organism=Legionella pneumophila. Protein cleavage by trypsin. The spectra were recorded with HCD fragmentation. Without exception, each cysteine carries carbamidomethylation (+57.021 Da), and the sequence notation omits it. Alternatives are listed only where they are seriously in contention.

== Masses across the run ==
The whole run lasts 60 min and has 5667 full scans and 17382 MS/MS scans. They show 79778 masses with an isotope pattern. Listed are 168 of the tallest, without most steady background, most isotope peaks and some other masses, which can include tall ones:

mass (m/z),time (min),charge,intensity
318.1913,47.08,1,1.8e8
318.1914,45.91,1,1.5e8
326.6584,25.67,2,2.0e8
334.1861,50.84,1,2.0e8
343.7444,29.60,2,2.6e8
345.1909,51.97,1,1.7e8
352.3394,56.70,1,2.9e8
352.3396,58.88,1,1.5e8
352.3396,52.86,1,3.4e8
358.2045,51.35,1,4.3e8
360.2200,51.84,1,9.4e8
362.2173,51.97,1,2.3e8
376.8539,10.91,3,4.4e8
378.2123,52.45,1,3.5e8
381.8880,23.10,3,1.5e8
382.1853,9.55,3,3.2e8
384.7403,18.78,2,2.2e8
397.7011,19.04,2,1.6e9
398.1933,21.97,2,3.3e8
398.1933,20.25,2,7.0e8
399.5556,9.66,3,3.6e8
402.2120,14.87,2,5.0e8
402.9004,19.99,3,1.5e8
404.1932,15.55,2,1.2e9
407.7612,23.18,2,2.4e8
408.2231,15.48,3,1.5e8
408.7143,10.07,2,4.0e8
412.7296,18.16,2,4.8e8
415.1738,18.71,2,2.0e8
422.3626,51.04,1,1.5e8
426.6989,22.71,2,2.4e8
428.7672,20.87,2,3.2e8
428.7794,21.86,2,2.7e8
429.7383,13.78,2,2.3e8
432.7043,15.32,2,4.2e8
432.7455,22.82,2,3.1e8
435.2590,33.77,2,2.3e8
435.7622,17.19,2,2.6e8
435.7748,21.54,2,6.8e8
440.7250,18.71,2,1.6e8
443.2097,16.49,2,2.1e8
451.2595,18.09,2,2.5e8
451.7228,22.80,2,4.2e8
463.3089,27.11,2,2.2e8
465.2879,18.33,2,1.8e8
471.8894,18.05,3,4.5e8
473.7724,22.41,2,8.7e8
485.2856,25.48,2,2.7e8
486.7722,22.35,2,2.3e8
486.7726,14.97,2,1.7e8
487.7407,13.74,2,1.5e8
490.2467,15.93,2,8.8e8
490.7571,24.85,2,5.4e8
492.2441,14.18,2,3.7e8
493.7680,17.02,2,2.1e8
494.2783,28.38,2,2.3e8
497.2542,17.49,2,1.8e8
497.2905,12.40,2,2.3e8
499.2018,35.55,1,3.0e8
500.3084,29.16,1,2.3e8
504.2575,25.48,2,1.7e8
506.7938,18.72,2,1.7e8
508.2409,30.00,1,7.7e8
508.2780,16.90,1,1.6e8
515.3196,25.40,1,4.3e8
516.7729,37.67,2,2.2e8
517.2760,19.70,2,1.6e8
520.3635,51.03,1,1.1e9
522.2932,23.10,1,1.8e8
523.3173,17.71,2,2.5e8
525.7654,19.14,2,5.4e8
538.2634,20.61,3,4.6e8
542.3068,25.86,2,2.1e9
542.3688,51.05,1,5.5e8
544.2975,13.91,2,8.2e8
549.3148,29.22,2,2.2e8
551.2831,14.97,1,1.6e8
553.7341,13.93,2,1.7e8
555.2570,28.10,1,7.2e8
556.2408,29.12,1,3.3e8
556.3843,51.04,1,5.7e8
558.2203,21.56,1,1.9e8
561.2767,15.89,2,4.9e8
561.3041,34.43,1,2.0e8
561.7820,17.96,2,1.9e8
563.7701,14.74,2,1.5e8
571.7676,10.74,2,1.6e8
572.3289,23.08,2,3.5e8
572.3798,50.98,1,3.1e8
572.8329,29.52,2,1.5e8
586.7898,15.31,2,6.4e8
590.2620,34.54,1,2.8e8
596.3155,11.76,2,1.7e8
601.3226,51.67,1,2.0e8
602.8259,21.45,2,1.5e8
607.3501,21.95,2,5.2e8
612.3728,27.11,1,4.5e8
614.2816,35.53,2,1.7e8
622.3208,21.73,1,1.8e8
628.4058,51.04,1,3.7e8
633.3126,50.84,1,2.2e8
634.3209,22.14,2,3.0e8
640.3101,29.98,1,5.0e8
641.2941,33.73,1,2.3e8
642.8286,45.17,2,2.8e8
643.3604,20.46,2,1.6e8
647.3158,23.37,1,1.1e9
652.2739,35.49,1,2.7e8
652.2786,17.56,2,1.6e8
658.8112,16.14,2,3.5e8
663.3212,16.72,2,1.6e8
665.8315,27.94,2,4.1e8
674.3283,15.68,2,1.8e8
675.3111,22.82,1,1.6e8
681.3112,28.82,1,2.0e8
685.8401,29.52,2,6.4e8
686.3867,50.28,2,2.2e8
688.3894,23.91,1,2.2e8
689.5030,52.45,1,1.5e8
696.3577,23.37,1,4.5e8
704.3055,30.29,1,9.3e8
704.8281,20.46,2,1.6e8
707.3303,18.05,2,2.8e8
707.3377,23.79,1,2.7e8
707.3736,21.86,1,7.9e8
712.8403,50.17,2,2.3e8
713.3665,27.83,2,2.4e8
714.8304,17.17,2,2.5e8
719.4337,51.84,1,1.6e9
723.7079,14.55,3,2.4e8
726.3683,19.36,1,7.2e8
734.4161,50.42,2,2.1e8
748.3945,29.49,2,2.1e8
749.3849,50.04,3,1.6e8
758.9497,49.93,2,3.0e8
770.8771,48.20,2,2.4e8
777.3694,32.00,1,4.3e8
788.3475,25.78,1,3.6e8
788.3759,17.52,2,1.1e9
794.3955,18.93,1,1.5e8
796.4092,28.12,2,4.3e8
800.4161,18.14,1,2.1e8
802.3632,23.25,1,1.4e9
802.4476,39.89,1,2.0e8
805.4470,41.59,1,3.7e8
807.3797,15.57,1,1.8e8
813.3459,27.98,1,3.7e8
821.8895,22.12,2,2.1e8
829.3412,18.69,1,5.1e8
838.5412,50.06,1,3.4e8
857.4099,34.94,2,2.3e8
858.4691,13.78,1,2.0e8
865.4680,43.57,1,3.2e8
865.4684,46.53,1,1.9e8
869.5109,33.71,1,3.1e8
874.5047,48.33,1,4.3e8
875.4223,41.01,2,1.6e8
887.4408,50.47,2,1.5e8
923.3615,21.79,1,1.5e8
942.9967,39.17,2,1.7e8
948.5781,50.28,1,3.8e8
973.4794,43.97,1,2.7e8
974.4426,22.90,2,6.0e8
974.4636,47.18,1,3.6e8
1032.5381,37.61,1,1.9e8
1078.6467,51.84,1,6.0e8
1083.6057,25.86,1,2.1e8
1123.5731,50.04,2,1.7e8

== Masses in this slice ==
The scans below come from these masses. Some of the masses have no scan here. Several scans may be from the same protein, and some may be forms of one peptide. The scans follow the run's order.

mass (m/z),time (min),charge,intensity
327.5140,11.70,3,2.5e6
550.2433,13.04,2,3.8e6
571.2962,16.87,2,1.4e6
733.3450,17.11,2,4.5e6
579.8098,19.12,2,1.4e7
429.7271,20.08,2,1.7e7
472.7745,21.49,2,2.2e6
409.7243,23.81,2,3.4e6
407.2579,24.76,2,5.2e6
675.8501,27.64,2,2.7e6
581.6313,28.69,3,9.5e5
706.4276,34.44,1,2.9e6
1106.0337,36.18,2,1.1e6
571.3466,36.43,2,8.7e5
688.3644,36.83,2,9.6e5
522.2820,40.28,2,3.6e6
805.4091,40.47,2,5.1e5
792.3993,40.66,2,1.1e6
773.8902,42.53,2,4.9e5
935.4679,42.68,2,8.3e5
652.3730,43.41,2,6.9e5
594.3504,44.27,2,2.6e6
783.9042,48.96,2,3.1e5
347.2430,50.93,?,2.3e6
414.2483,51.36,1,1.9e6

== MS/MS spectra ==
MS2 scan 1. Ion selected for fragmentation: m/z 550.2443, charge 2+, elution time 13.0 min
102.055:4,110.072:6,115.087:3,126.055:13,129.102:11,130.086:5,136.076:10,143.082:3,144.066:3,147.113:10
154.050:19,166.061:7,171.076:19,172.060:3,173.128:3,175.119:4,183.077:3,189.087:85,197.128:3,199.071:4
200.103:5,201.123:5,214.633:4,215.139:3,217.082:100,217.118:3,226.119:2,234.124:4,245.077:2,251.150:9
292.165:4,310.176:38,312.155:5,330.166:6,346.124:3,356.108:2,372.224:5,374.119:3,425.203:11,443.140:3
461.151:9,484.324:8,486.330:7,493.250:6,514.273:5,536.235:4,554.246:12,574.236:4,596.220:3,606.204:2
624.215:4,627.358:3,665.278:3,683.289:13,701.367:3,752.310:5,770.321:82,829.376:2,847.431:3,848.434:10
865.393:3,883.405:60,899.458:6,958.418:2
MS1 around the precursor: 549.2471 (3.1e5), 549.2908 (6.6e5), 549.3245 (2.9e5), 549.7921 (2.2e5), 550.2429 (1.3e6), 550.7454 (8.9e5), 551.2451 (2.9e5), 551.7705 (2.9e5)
Peak identities: 147.113 y1, 310.176 y2, 425.203 y3, 554.246 y4, 683.289 y5, 770.321 y6, 883.405 y7, 217.082 b2, 330.166 b3, 129.102 y1-H2O, 130.086 y1-NH3, 292.165 y2-H2O, 536.235 y4-H2O, 665.278 y5-H2O, 752.310 y6-H2O, 865.393 y7-H2O, 199.071 b2-H2O, 312.155 b3-H2O, 189.087 a2, 173.128 int(IS-CO), 201.123 int(IS), 245.077 int(ED), 346.124 int(SEE), 356.108 int(EED-H2O), 374.119 int(EED), 461.151 int(SEED), 102.055 E immonium, 136.076 Y immonium
Top candidate: SEISEEDYK - 0.99
From: Chaperone protein HtpG (htpG, Q5ZVS1)

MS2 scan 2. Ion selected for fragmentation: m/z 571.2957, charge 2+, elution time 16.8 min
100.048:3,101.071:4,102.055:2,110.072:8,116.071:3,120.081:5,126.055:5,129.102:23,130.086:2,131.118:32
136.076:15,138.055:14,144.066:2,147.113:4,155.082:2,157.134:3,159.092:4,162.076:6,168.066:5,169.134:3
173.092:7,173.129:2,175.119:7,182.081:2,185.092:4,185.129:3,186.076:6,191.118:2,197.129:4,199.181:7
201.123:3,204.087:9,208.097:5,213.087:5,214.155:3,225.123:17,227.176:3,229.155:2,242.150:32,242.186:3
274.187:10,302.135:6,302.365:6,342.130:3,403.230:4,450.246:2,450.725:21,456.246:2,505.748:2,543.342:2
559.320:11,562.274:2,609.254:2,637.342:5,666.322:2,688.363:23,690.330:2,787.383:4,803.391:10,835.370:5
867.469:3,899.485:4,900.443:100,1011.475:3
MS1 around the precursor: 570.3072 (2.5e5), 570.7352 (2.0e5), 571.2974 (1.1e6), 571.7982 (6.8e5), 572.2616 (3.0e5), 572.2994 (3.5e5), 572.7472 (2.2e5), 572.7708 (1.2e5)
Peak identities: 175.119 y1, 274.187 y2, 403.230 y3, 559.320 y5, 688.363 y6, 803.391 y7, 900.443 y8, 450.725 y8++, 242.150 b2, 1011.475 y9-NH3, 505.748 y9-H2O++, 225.123 b2-NH3, 214.155 a2, 185.092 int(PD-CO), 213.087 int(PD), 342.130 int(PDE), 101.071 Q immonium, 102.055 E immonium
Top candidate: LQPDEGVEVR - 0.98
From: Glucose-6-phosphate 1-dehydrogenase (zwf, A0AAN5Q0L9)

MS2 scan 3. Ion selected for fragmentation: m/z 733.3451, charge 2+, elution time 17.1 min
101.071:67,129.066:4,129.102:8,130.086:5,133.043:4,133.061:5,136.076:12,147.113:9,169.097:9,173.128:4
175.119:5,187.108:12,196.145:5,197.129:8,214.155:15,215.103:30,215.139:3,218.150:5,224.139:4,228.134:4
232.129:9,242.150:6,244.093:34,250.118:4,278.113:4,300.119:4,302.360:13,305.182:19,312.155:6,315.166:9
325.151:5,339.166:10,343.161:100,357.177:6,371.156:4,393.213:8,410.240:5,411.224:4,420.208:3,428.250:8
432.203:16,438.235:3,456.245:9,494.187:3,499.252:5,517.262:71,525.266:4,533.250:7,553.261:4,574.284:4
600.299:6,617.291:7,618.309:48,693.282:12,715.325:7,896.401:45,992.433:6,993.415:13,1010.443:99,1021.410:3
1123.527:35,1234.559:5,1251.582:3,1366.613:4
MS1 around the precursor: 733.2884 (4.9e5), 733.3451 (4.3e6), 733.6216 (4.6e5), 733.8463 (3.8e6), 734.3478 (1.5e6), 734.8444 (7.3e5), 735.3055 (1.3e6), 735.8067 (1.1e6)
Peak identities: 147.113 y1, 218.150 y2, 305.182 y3, 420.208 y4, 517.262 y5, 618.309 y6, 896.401 y8, 1010.443 y9, 1123.527 y10, 1251.582 y11, 1366.613 y12, 215.103 b2, 343.161 b3, 456.245 b4, 129.102 y1-H2O, 130.086 y1-NH3, 499.252 y5-H2O, 600.299 y6-H2O, 715.325 y7-H2O, 992.433 y9-H2O, 993.415 y9-NH3, 1234.559 y11-NH3, 617.291 y11-H2O++, 325.151 b3-H2O, 438.235 b4-H2O, 553.261 b5-NH3, 187.108 a2, 315.166 a3, 428.250 a4, 214.155 int(QI-CO), 228.134 int(IN), 242.150 int(QI), 244.093 int(DQ), 250.118 int(NY-CO), 278.113 int(NY), 300.119 int(PDS), 357.177 int(DQI), 371.156 int(PDSA), 494.187 int(NYDT), 101.071 Q immonium, 136.076 Y immonium
Top candidate: VDQINYDTPDSAK - 0.99
From: Transcription termination factor Rho (rho, A0A0C9P9X4)

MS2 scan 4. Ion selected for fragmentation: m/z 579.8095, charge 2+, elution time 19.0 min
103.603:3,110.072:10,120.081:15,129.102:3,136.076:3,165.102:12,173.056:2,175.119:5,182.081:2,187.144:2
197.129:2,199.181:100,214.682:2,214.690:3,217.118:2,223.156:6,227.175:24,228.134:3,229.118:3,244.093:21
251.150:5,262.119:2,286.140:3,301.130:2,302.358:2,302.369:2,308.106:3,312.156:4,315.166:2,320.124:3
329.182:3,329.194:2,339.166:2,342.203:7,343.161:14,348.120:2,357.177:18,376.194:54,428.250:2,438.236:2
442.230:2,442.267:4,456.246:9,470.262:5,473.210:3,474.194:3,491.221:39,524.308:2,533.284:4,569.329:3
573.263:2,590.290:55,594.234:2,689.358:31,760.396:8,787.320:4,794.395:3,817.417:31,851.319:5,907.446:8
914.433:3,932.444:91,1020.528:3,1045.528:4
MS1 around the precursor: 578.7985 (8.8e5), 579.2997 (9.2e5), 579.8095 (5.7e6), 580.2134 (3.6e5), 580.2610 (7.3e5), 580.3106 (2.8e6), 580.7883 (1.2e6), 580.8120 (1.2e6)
Peak identities: 175.119 y1, 376.194 y4, 491.221 y5, 590.290 y6, 689.358 y7, 760.396 y8, 817.417 y9, 932.444 y10, 1045.528 y11, 227.175 b2, 342.203 b3, 470.262 b5, 569.329 b6, 473.210 y5-H2O, 474.194 y5-NH3, 573.263 y6-NH3, 914.433 y10-H2O, 199.181 a2, 442.267 a5, 173.056 int(DG), 228.134 int(GAV), 229.118 int(ID), 244.093 int(DGA), 286.140 int(IDG), 343.161 int(DGAV), 357.177 int(IDGA)
Top candidate: LIDGAVVN[Deamidated]GSGR - 0.99
From: NADH-quinone oxidoreductase subunit L (nuoL, A0A4Q5N984)

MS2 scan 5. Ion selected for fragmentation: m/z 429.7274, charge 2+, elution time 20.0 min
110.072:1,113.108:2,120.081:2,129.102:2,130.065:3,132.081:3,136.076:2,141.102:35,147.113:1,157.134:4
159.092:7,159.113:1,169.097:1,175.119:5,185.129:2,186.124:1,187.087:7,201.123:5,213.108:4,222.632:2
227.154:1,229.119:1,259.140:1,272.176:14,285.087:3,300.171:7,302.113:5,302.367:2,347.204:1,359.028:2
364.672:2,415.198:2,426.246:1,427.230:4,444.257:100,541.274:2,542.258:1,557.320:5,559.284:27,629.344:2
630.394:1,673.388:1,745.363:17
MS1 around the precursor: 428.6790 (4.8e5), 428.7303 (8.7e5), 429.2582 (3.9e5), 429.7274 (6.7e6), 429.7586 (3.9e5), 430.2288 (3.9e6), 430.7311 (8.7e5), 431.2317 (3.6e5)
Peak identities: 175.119 y1, 557.320 y4, 169.097 b2-H2O, 159.113 a2, 159.092 W immonium
Top candidate: VSDPVWR - 0.25
From: Leucyl aminopeptidase family protein (JBK99_04000, A0A378KLQ9), if the peptide is right

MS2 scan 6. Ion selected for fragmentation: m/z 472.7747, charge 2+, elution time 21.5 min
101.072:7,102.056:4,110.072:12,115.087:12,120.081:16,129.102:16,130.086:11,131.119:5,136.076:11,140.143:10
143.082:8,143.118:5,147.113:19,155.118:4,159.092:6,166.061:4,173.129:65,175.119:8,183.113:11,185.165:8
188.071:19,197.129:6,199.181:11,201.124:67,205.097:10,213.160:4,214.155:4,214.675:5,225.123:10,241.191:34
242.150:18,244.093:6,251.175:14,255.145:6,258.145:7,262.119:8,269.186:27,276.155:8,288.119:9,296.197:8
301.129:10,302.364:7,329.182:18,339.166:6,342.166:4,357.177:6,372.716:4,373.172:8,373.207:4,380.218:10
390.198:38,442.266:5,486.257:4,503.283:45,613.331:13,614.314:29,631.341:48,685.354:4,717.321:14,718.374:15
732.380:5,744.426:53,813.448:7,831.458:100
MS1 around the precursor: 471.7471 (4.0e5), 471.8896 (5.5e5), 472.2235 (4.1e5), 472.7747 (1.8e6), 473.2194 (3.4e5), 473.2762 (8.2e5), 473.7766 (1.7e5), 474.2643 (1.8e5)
Peak identities: 147.113 y1, 276.155 y2, 390.198 y3, 503.283 y4, 631.341 y5, 744.426 y6, 372.716 y6++, 831.458 y7, 201.124 b2, 442.266 b4, 129.102 y1-H2O, 130.086 y1-NH3, 258.145 y2-H2O, 373.172 y3-NH3, 486.257 y4-NH3, 613.331 y5-H2O, 614.314 y5-NH3, 813.448 y7-H2O, 183.113 b2-H2O, 296.197 b3-H2O, 173.129 a2, 214.155 int(IQ-CO), 242.150 int(IQ), 244.093 int(NE), 329.182 int(SIQ), 339.166 int(INE-H2O), 357.177 int(INE), 101.072 Q immonium, 102.056 E immonium
Top candidate: ISIQINEK - 0.99
From: Chaperone protein HtpG (htpG, Q5ZVS1)

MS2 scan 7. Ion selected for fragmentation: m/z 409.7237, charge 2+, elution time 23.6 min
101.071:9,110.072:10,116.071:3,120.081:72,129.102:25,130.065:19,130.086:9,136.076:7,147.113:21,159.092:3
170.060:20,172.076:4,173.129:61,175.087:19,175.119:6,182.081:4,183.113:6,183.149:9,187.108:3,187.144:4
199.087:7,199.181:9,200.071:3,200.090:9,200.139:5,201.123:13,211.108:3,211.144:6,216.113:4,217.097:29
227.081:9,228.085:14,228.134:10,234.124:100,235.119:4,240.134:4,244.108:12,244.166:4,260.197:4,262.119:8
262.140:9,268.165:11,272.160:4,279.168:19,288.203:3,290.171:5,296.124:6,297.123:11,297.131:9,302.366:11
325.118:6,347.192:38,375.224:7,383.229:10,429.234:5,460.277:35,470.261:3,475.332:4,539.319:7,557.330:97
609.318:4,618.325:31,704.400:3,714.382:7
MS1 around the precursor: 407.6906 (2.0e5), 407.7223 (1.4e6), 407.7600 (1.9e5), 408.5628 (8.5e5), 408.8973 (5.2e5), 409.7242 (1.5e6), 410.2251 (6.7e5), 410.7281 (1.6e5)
Peak identities: 147.113 y1, 262.140 y2, 375.224 y3, 618.325 y5, 201.123 b2, 129.102 y1-H2O, 130.086 y1-NH3, 183.113 b2-H2O, 240.134 b3-H2O, 173.129 a2, 159.092 W immonium
Top candidate: TVGWLDK - 0.95
From: H(+)/Cl(-) exchange transporter ClcA (C3928_08730, A0A2S6EYB8)

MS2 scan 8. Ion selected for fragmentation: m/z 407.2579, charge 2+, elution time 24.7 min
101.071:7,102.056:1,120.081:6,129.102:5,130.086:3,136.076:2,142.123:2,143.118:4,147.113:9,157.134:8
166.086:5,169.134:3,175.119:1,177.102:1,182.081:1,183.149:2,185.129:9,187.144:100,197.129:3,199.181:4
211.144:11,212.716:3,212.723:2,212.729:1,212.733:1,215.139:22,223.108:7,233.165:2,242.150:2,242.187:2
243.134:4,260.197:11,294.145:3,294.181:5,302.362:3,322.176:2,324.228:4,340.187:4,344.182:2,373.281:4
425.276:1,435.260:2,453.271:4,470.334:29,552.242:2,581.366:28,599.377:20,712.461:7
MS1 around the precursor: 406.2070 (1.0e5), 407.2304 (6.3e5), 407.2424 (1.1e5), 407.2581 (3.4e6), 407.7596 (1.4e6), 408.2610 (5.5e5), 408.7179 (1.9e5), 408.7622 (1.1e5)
Peak identities: 147.113 y1, 260.197 y2, 373.281 y3, 470.334 y4, 599.377 y5, 712.461 y6, 215.139 b2, 344.182 b3, 129.102 y1-H2O, 130.086 y1-NH3, 242.187 y2-H2O, 581.366 y5-H2O, 197.129 b2-H2O, 187.144 a2, 183.149 int(PL-CO), 211.144 int(PL), 243.134 int(LE), 322.176 int(LEP-H2O), 324.228 int(PLI), 340.187 int(LEP), 453.271 int(LEPL), 102.056 E immonium
Top candidate: TLEPLIK - 0.99
From: Chaperone protein HtpG (htpG, Q5ZVS1)

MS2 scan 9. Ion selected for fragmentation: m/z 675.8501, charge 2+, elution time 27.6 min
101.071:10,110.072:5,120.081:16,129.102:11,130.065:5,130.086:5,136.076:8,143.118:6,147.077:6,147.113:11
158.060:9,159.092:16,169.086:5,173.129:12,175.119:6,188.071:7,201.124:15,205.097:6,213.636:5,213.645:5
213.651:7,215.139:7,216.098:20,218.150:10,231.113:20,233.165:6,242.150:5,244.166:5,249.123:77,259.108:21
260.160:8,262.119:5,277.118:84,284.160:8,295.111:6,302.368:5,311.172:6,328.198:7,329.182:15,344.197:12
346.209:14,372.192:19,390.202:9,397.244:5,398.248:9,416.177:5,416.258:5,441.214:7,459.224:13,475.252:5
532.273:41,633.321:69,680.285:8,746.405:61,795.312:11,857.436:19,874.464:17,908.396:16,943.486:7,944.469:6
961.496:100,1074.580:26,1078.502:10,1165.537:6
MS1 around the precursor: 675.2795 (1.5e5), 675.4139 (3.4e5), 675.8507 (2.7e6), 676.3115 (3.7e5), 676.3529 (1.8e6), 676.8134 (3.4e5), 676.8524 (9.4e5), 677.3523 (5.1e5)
Peak identities: 147.113 y1, 218.150 y2, 346.209 y3, 475.252 y4, 532.273 y5, 633.321 y6, 746.405 y7, 874.464 y8, 961.496 y9, 1074.580 y10, 277.118 b2, 390.202 b3, 129.102 y1-H2O, 130.086 y1-NH3, 201.124 y2-NH3, 328.198 y3-H2O, 329.182 y3-NH3, 857.436 y8-NH3, 943.486 y9-H2O, 944.469 y9-NH3, 259.108 b2-H2O, 372.192 b3-H2O, 459.224 b4-H2O, 249.123 a2, 215.139 int(LT), 216.098 int(SQ), 242.150 int(QL), 416.177 int(TGEQ), 101.071 Q immonium, 120.081 F immonium
Top candidate: EFISQLTGEQAK - 0.99
From: Chaperone protein HtpG (htpG, Q5ZVS1)

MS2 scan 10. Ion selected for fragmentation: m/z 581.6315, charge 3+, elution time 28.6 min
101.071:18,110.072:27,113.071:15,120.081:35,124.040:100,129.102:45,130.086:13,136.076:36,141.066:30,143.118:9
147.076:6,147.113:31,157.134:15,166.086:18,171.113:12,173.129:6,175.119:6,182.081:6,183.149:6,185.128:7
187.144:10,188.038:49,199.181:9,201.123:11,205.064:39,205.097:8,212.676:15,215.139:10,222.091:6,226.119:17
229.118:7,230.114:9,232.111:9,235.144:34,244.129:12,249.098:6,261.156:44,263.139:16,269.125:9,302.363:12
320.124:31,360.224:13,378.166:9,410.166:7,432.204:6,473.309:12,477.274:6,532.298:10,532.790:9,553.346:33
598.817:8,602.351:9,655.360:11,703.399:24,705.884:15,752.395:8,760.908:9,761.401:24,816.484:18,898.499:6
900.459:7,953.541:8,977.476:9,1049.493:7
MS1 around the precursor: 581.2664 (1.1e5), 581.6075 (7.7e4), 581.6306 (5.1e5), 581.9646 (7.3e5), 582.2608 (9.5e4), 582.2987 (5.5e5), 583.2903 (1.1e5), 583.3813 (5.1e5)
Peak identities: 147.113 y1, 261.156 y2, 360.224 y3, 473.309 y4, 602.351 y5, 703.399 y6, 816.484 y7, 953.541 y8, 477.274 y8++, 598.817 y10++, 655.360 y11++, 705.884 y12++, 205.064 b2, 129.102 y1-H2O, 130.086 y1-NH3, 244.129 y2-NH3, 532.298 y9-H2O++, 532.790 y9-NH3++, 760.908 y13-H2O++, 761.401 y13-NH3++, 141.066 b2-CH4SO, 269.125 b3-CH4SO, 101.071 Q immonium, 110.072 H immonium
Top candidate: GM[Oxidation]QTLDQHLTELVNK - 0.99
From: Type IV pilus twitching motility protein PilT (JBJ86_13080, A0A130WW17)

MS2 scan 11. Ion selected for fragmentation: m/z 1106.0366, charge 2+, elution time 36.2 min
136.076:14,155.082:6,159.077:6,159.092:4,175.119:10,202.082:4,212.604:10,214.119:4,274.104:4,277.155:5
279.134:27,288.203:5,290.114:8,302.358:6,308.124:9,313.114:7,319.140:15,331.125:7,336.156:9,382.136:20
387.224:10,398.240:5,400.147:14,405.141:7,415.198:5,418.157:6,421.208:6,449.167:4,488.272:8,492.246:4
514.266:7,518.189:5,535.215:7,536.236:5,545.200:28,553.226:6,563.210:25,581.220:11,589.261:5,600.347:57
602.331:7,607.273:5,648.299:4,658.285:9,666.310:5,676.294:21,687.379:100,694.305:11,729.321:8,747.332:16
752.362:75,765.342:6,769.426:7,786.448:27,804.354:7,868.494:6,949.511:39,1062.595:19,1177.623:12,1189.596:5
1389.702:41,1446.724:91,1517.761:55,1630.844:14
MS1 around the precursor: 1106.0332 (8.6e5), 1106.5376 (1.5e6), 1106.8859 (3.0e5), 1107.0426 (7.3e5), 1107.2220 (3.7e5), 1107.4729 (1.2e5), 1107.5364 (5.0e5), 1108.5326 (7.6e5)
Peak identities: 175.119 y1, 288.203 y2, 600.347 y5, 687.379 y6, 786.448 y7, 949.511 y8, 1062.595 y9, 1177.623 y10, 1389.702 y12, 1446.724 y13, 1517.761 y14, 1630.844 y15, 159.077 b2, 274.104 b3, 331.125 b4, 418.157 b5, 581.220 b6, 694.305 b7, 765.342 b8, 769.426 y7-NH3, 313.114 b4-H2O, 400.147 b5-H2O, 563.210 b6-H2O, 676.294 b7-H2O, 747.332 b8-H2O, 804.354 b9-H2O, 553.226 a6, 666.310 a7, 155.082 int(GP), 277.155 int(YL), 290.114 int(GSY-H2O), 308.124 int(GSY), 421.208 int(GSYL), 136.076 Y immonium
Top candidate: SADGSYLAGPDDIYVSPSQIR - 0.99
From: Transcription termination factor Rho (rho, A0A0C9P9X4)

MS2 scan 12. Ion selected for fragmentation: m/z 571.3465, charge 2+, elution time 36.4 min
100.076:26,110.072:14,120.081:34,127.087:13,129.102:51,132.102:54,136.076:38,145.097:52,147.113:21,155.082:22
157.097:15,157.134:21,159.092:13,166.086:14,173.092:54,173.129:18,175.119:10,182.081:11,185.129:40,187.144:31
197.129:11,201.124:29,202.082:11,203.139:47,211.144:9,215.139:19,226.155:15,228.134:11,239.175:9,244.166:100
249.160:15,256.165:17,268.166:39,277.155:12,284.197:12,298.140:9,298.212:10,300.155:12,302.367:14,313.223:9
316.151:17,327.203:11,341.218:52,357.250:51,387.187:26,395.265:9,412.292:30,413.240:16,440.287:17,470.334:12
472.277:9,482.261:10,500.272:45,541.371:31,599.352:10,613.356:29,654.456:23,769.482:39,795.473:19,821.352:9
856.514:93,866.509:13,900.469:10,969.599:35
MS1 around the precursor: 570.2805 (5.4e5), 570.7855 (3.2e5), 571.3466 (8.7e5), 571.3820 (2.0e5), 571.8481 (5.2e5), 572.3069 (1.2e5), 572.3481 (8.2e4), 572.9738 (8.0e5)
Peak identities: 147.113 y1, 244.166 y2, 357.250 y3, 470.334 y4, 541.371 y5, 654.456 y6, 769.482 y7, 856.514 y8, 969.599 y9, 173.092 b2, 129.102 y1-H2O, 226.155 y2-H2O, 155.082 b2-H2O, 268.166 b3-H2O, 145.097 a2, 298.140 int(LSD-H2O), 298.212 int(IAI), 300.155 int(DIA), 316.151 int(LSD), 387.187 int(SDIA), 395.265 int(AILP), 413.240 int(DIAI)
Top candidate: ATLSDIAILPK - 0.99
From: Dot/Icm T4SS effector N-acetyltransferase VipF (vipF, A0A378K0Z4)

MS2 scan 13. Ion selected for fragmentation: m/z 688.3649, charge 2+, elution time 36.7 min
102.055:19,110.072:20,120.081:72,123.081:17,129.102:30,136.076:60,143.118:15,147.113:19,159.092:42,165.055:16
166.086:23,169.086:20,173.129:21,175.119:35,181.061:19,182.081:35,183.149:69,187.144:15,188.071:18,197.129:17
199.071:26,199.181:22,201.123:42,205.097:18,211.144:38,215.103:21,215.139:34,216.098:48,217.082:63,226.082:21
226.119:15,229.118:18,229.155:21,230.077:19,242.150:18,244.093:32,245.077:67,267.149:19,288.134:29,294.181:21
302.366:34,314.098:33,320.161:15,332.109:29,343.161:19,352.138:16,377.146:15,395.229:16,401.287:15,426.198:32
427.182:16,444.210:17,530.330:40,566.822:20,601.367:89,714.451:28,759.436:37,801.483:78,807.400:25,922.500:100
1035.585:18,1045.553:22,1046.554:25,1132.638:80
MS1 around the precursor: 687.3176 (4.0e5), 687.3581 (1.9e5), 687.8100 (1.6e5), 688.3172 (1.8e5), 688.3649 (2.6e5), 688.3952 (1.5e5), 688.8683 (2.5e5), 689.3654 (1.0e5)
Peak identities: 175.119 y1, 530.330 y4, 759.436 y6, 922.500 y7, 1035.585 y8, 1132.638 y9, 566.822 y9++, 244.093 b2, 226.082 b2-H2O, 216.098 a2, 102.055 E immonium, 136.076 Y immonium
Top candidate: NEPIYTQLLER - 0.99
From: H(+)/Cl(-) exchange transporter ClcA (C3928_08730, A0A2S6EYB8)

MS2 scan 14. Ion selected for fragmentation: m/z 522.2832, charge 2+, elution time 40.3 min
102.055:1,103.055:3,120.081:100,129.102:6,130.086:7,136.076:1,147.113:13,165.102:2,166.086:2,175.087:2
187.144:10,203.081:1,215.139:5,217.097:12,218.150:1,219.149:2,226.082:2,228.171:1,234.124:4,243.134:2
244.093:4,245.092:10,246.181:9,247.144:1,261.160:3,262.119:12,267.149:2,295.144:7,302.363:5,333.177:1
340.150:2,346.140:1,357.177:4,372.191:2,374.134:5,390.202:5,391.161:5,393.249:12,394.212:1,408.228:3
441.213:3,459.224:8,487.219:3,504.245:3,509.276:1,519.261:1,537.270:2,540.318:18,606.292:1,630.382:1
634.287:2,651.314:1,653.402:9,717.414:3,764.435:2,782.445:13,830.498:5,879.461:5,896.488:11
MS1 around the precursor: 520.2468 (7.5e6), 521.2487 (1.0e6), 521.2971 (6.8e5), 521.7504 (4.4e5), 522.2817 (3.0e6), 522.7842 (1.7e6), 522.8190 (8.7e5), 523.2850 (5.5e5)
Peak identities: 147.113 y1, 246.181 y2, 393.249 y3, 540.318 y4, 653.402 y5, 782.445 y6, 896.488 y7, 262.119 b2, 391.161 b3, 504.245 b4, 651.314 b5, 129.102 y1-H2O, 130.086 y1-NH3, 228.171 y2-H2O, 764.435 y6-H2O, 879.461 y7-NH3, 245.092 b2-NH3, 374.134 b3-NH3, 487.219 b4-NH3, 634.287 b5-NH3, 234.124 a2, 215.139 int(EL-CO), 219.149 int(FV-CO), 226.082 int(NE-H2O), 243.134 int(EL), 244.093 int(NE), 247.144 int(FV), 261.160 int(LF), 267.149 int(FF-CO), 295.144 int(FF), 357.177 int(NEL), 372.191 int(ELF-H2O), 390.202 int(ELF), 394.212 int(FFV), 408.228 int(LFF), 537.270 int(ELFF), 102.055 E immonium, 120.081 F immonium
Top candidate: FNELFFVK - 0.99
From: NADH-quinone oxidoreductase subunit L (nuoL, A0A4Q5N984)

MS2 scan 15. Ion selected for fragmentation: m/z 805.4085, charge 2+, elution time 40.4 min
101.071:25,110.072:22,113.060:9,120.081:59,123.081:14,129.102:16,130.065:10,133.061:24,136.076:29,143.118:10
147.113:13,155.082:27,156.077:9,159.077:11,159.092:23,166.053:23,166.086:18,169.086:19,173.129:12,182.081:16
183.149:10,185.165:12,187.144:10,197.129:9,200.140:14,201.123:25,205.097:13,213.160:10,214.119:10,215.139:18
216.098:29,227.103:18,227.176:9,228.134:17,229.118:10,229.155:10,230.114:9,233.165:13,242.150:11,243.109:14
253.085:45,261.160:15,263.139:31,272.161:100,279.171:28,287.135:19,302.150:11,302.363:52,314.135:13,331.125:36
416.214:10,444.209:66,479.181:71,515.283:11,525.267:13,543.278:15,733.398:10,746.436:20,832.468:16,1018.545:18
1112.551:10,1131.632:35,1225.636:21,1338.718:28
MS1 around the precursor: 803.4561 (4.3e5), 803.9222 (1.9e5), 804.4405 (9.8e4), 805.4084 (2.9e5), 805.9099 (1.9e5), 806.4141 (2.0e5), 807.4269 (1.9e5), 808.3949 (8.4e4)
Peak identities: 166.053 y1, 253.085 y2, 479.181 y4, 159.077 b2, 287.135 b3, 733.398 b7, 832.468 b8, 1018.545 b9, 1131.632 b10, 314.135 int(PES), 746.436 int(PLHVWL), 101.071 Q immonium, 110.072 H immonium, 159.092 W immonium
Top candidate: SAQVPLHVWLPESM[Oxidation] - 0.99
From: NADH-quinone oxidoreductase subunit L (nuoL, A0A4Q5N984)

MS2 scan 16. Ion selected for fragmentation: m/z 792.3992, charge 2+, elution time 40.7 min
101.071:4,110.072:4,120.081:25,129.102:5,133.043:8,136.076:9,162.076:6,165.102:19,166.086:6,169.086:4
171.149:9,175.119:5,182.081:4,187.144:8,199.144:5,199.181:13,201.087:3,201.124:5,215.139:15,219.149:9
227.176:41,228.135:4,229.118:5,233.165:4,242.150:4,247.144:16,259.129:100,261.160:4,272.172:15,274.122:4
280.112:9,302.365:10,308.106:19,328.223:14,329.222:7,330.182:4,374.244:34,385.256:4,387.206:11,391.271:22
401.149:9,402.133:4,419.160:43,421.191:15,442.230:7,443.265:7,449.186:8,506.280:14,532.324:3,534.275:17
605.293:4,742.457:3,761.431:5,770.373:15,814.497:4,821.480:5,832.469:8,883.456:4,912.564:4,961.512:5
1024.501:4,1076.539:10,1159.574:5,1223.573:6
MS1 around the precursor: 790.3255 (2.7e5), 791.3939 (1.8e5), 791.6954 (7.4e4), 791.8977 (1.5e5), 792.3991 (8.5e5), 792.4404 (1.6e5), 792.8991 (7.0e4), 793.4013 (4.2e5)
Peak identities: 175.119 y1, 272.172 y2, 385.256 y3, 532.324 y4, 761.431 y6, 832.469 y7, 961.512 y8, 1076.539 y9, 1223.573 y10, 247.144 b2, 1159.574 y10-CH4SO, 443.265 b4-CH4SO, 219.149 a2, 101.071 Q immonium, 120.081 F immonium
Top candidate: VFIM[Oxidation]DEATQFLPR via the M+1 peak - 0.90
From: Chaperone protein HtpG (htpG, Q5ZVS1)

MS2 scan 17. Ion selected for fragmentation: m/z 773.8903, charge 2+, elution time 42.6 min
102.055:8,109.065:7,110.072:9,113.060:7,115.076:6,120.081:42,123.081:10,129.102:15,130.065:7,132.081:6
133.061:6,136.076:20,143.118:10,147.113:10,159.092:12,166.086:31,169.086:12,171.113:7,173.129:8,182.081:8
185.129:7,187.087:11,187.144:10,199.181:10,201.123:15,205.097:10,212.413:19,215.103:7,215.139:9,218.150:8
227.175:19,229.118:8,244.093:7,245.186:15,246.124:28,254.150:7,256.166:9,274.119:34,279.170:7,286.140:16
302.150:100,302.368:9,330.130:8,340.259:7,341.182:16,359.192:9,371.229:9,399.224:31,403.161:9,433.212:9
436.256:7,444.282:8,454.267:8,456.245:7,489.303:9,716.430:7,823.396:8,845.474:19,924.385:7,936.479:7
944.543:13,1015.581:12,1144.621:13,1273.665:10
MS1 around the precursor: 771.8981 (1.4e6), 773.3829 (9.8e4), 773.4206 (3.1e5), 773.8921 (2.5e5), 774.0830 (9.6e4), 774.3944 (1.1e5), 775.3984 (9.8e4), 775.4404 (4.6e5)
Peak identities: 147.113 y1, 218.150 y2, 489.303 y5, 716.430 y7, 845.474 y8, 944.543 y9, 1015.581 y10, 1144.621 y11, 1273.665 y12, 274.119 b2, 403.161 b3, 129.102 y1-H2O, 201.123 y2-NH3, 246.124 a2, 330.130 int(EEA), 456.245 int(VENL), 102.055 E immonium, 159.092 W immonium
Top candidate: SWEEAVENLGTIAK - 0.99
From: Chaperone protein HtpG (htpG, Q5ZVS1)

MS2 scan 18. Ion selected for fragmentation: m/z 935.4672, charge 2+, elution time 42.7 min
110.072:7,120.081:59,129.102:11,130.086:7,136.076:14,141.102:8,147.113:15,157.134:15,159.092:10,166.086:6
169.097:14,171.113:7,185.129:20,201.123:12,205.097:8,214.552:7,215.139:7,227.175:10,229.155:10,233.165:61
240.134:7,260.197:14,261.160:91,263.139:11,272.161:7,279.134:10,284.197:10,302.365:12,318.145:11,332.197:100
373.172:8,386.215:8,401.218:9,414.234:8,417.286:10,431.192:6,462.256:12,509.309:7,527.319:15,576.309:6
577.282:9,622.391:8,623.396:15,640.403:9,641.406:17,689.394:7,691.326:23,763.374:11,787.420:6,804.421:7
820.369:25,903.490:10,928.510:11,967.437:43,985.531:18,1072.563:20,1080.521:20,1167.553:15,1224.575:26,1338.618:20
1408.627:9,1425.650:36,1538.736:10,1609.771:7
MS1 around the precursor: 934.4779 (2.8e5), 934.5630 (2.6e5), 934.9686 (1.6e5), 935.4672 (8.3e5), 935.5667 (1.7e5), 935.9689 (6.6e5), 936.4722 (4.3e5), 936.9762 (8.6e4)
Peak identities: 147.113 y1, 260.197 y2, 462.256 y4, 577.282 y5, 691.326 y6, 820.369 y7, 967.437 y8, 1080.521 y9, 1167.553 y10, 1224.575 y11, 1338.618 y12, 1425.650 y13, 1538.736 y14, 1609.771 y15, 261.160 b2, 332.197 b3, 903.490 b9, 129.102 y1-H2O, 130.086 y1-NH3, 1408.627 y13-NH3, 233.165 a2, 157.134 int(LA-CO), 185.129 int(LA), 201.123 int(LS), 272.161 int(ALS), 120.081 F immonium
Top candidate: FLALSNGSLFENDSDLK - 0.99
From: Chaperone protein HtpG (htpG, Q5ZVS1)

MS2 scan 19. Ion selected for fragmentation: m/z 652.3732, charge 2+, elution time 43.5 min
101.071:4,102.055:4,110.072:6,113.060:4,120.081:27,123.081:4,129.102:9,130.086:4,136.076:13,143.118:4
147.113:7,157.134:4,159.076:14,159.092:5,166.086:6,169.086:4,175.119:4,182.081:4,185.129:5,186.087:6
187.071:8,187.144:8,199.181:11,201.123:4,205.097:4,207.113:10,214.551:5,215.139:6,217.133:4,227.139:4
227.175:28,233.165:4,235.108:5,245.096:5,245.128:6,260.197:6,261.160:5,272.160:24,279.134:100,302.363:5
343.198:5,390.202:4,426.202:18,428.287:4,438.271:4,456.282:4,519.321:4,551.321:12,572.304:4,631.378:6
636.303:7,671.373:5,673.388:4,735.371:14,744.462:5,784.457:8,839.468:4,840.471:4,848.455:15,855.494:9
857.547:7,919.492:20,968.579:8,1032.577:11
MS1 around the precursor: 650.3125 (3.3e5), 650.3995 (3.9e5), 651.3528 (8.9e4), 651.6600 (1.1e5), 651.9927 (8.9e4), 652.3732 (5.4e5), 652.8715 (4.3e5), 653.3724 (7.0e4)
Peak identities: 147.113 y1, 260.197 y2, 636.303 y5, 735.371 y6, 848.455 y7, 919.492 y8, 1032.577 y9, 159.076 b2, 272.160 b3, 456.282 b5, 129.102 y1-H2O, 130.086 y1-NH3, 572.304 y5-CH4SO, 671.373 y6-CH4SO, 784.457 y7-CH4SO, 855.494 y8-CH4SO, 968.579 y9-CH4SO, 438.271 b5-H2O, 428.287 a5
Top candidate: TGILALVM[Oxidation]NDIK - 0.90
From: NADH-quinone oxidoreductase subunit L (nuoL, A0A4Q5N984)

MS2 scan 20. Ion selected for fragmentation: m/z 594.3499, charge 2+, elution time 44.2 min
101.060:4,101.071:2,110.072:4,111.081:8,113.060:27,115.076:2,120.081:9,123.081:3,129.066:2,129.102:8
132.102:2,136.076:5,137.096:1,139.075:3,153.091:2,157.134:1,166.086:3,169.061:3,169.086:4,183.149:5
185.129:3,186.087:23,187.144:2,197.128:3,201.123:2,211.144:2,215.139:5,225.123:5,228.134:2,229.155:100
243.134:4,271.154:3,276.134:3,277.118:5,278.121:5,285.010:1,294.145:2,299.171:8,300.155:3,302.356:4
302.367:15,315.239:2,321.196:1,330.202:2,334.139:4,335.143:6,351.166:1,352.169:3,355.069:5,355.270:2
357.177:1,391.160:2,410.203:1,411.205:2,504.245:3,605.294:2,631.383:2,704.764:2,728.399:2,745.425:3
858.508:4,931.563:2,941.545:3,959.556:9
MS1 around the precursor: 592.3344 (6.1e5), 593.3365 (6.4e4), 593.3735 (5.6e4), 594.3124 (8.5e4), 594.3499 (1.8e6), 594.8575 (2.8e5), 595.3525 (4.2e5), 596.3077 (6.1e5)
Peak identities: 132.102 y1, 229.155 y2, 330.202 y3, 355.270 b3, 631.383 b5, 745.425 b6, 858.508 b7, 959.556 b8, 211.144 y2-H2O, 728.399 b6-NH3, 941.545 b8-H2O, 931.563 a8, 357.177 int(ENL), 391.160 int(FEN), 504.245 int(LFEN), 120.081 F immonium
Top candidate: KILFENLTPL - 0.90
From: Transcription termination factor Rho (rho, A0A0C9P9X4)

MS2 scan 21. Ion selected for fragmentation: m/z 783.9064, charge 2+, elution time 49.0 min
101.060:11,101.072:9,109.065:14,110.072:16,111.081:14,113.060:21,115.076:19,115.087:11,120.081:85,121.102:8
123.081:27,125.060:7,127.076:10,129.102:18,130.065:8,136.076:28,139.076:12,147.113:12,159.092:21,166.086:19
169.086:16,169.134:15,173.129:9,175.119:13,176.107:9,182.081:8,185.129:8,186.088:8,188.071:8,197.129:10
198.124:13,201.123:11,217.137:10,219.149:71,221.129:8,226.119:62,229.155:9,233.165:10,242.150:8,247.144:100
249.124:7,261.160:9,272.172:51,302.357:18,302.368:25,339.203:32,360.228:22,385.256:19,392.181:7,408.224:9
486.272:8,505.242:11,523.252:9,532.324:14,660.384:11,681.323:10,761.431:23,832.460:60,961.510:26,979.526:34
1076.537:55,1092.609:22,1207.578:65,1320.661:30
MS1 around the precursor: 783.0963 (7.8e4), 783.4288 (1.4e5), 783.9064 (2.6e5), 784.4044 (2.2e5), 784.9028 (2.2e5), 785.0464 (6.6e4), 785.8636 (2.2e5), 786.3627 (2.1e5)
Peak identities: 175.119 y1, 272.172 y2, 385.256 y3, 532.324 y4, 660.384 y5, 761.431 y6, 961.510 y8, 1076.537 y9, 1207.578 y10, 1320.661 y11, 247.144 b2, 360.228 b3, 408.224 y7-NH3++, 219.149 a2, 233.165 int(FI-CO), 261.160 int(FI), 486.272 int(QFLP), 101.072 Q immonium, 120.081 F immonium
Top candidate: VFIMDEATQFLPR - 0.99
From: Chaperone protein HtpG (htpG, Q5ZVS1)

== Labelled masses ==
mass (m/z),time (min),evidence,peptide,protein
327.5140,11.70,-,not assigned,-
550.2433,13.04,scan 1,SEISEEDYK,htpG
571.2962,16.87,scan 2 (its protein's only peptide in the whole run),LQPDEGVEVR,zwf (rests on one peptide)
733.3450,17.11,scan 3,VDQINYDTPDSAK,rho
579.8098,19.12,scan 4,LIDGAVVN[Deamidated]GSGR,nuoL
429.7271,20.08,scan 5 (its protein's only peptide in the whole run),VSDPVWR (only a guess),"Leucyl aminopeptidase family protein (A0A378KLQ9), if the peptide is right (rests on one peptide)"
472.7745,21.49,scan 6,ISIQINEK,htpG
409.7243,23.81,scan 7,TVGWLDK,H(+)/Cl(-) exchange transporter ClcA (A0A2S6EYB8)
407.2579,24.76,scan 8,TLEPLIK,htpG
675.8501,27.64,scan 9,EFISQLTGEQAK,htpG
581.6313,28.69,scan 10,GM[Oxidation]QTLDQHLTELVNK,Type IV pilus twitching motility protein PilT (A0A130WW17)
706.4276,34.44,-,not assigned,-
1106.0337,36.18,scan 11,SADGSYLAGPDDIYVSPSQIR,rho
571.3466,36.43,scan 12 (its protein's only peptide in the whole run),ATLSDIAILPK,vipF (rests on one peptide)
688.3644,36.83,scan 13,NEPIYTQLLER,H(+)/Cl(-) exchange transporter ClcA (A0A2S6EYB8)
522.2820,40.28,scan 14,FNELFFVK,nuoL
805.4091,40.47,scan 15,SAQVPLHVWLPESM[Oxidation],nuoL
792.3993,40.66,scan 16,VFIM[Oxidation]DEATQFLPR via the M+1 peak,htpG
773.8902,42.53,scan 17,SWEEAVENLGTIAK,htpG
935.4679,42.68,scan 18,FLALSNGSLFENDSDLK,htpG
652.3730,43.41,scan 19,TGILALVM[Oxidation]NDIK,nuoL
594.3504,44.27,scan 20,KILFENLTPL,rho
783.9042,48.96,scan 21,VFIMDEATQFLPR,htpG
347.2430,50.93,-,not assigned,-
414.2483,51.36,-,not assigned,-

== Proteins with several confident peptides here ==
- Scans 1, 6, 8, 9, 16, 17, 18 and 21: 7 peptides of Chaperone protein HtpG (htpG, Q5ZVS1). These scans cover residues 49-73, 87-100, 105-116, 239-247, 304-316 and 505-511 of its 623 residues.
- Scans 3, 11 and 20: 3 peptides of Transcription termination factor Rho (rho, A0A0C9P9X4). These scans cover residues 67-87, 116-128 and 130-139 of its 420 residues.
- Scans 4, 14, 15 and 19: 4 peptides of NADH-quinone oxidoreductase subunit L (nuoL, A0A4Q5N984). These scans cover residues 244-257, 308-319, 584-591 and 608-619 of its 657 residues.
- Scans 7 and 13: 2 peptides of H(+)/Cl(-) exchange transporter ClcA (C3928_08730, A0A2S6EYB8). These scans cover residues 248-254 and 410-420 of its 427 residues.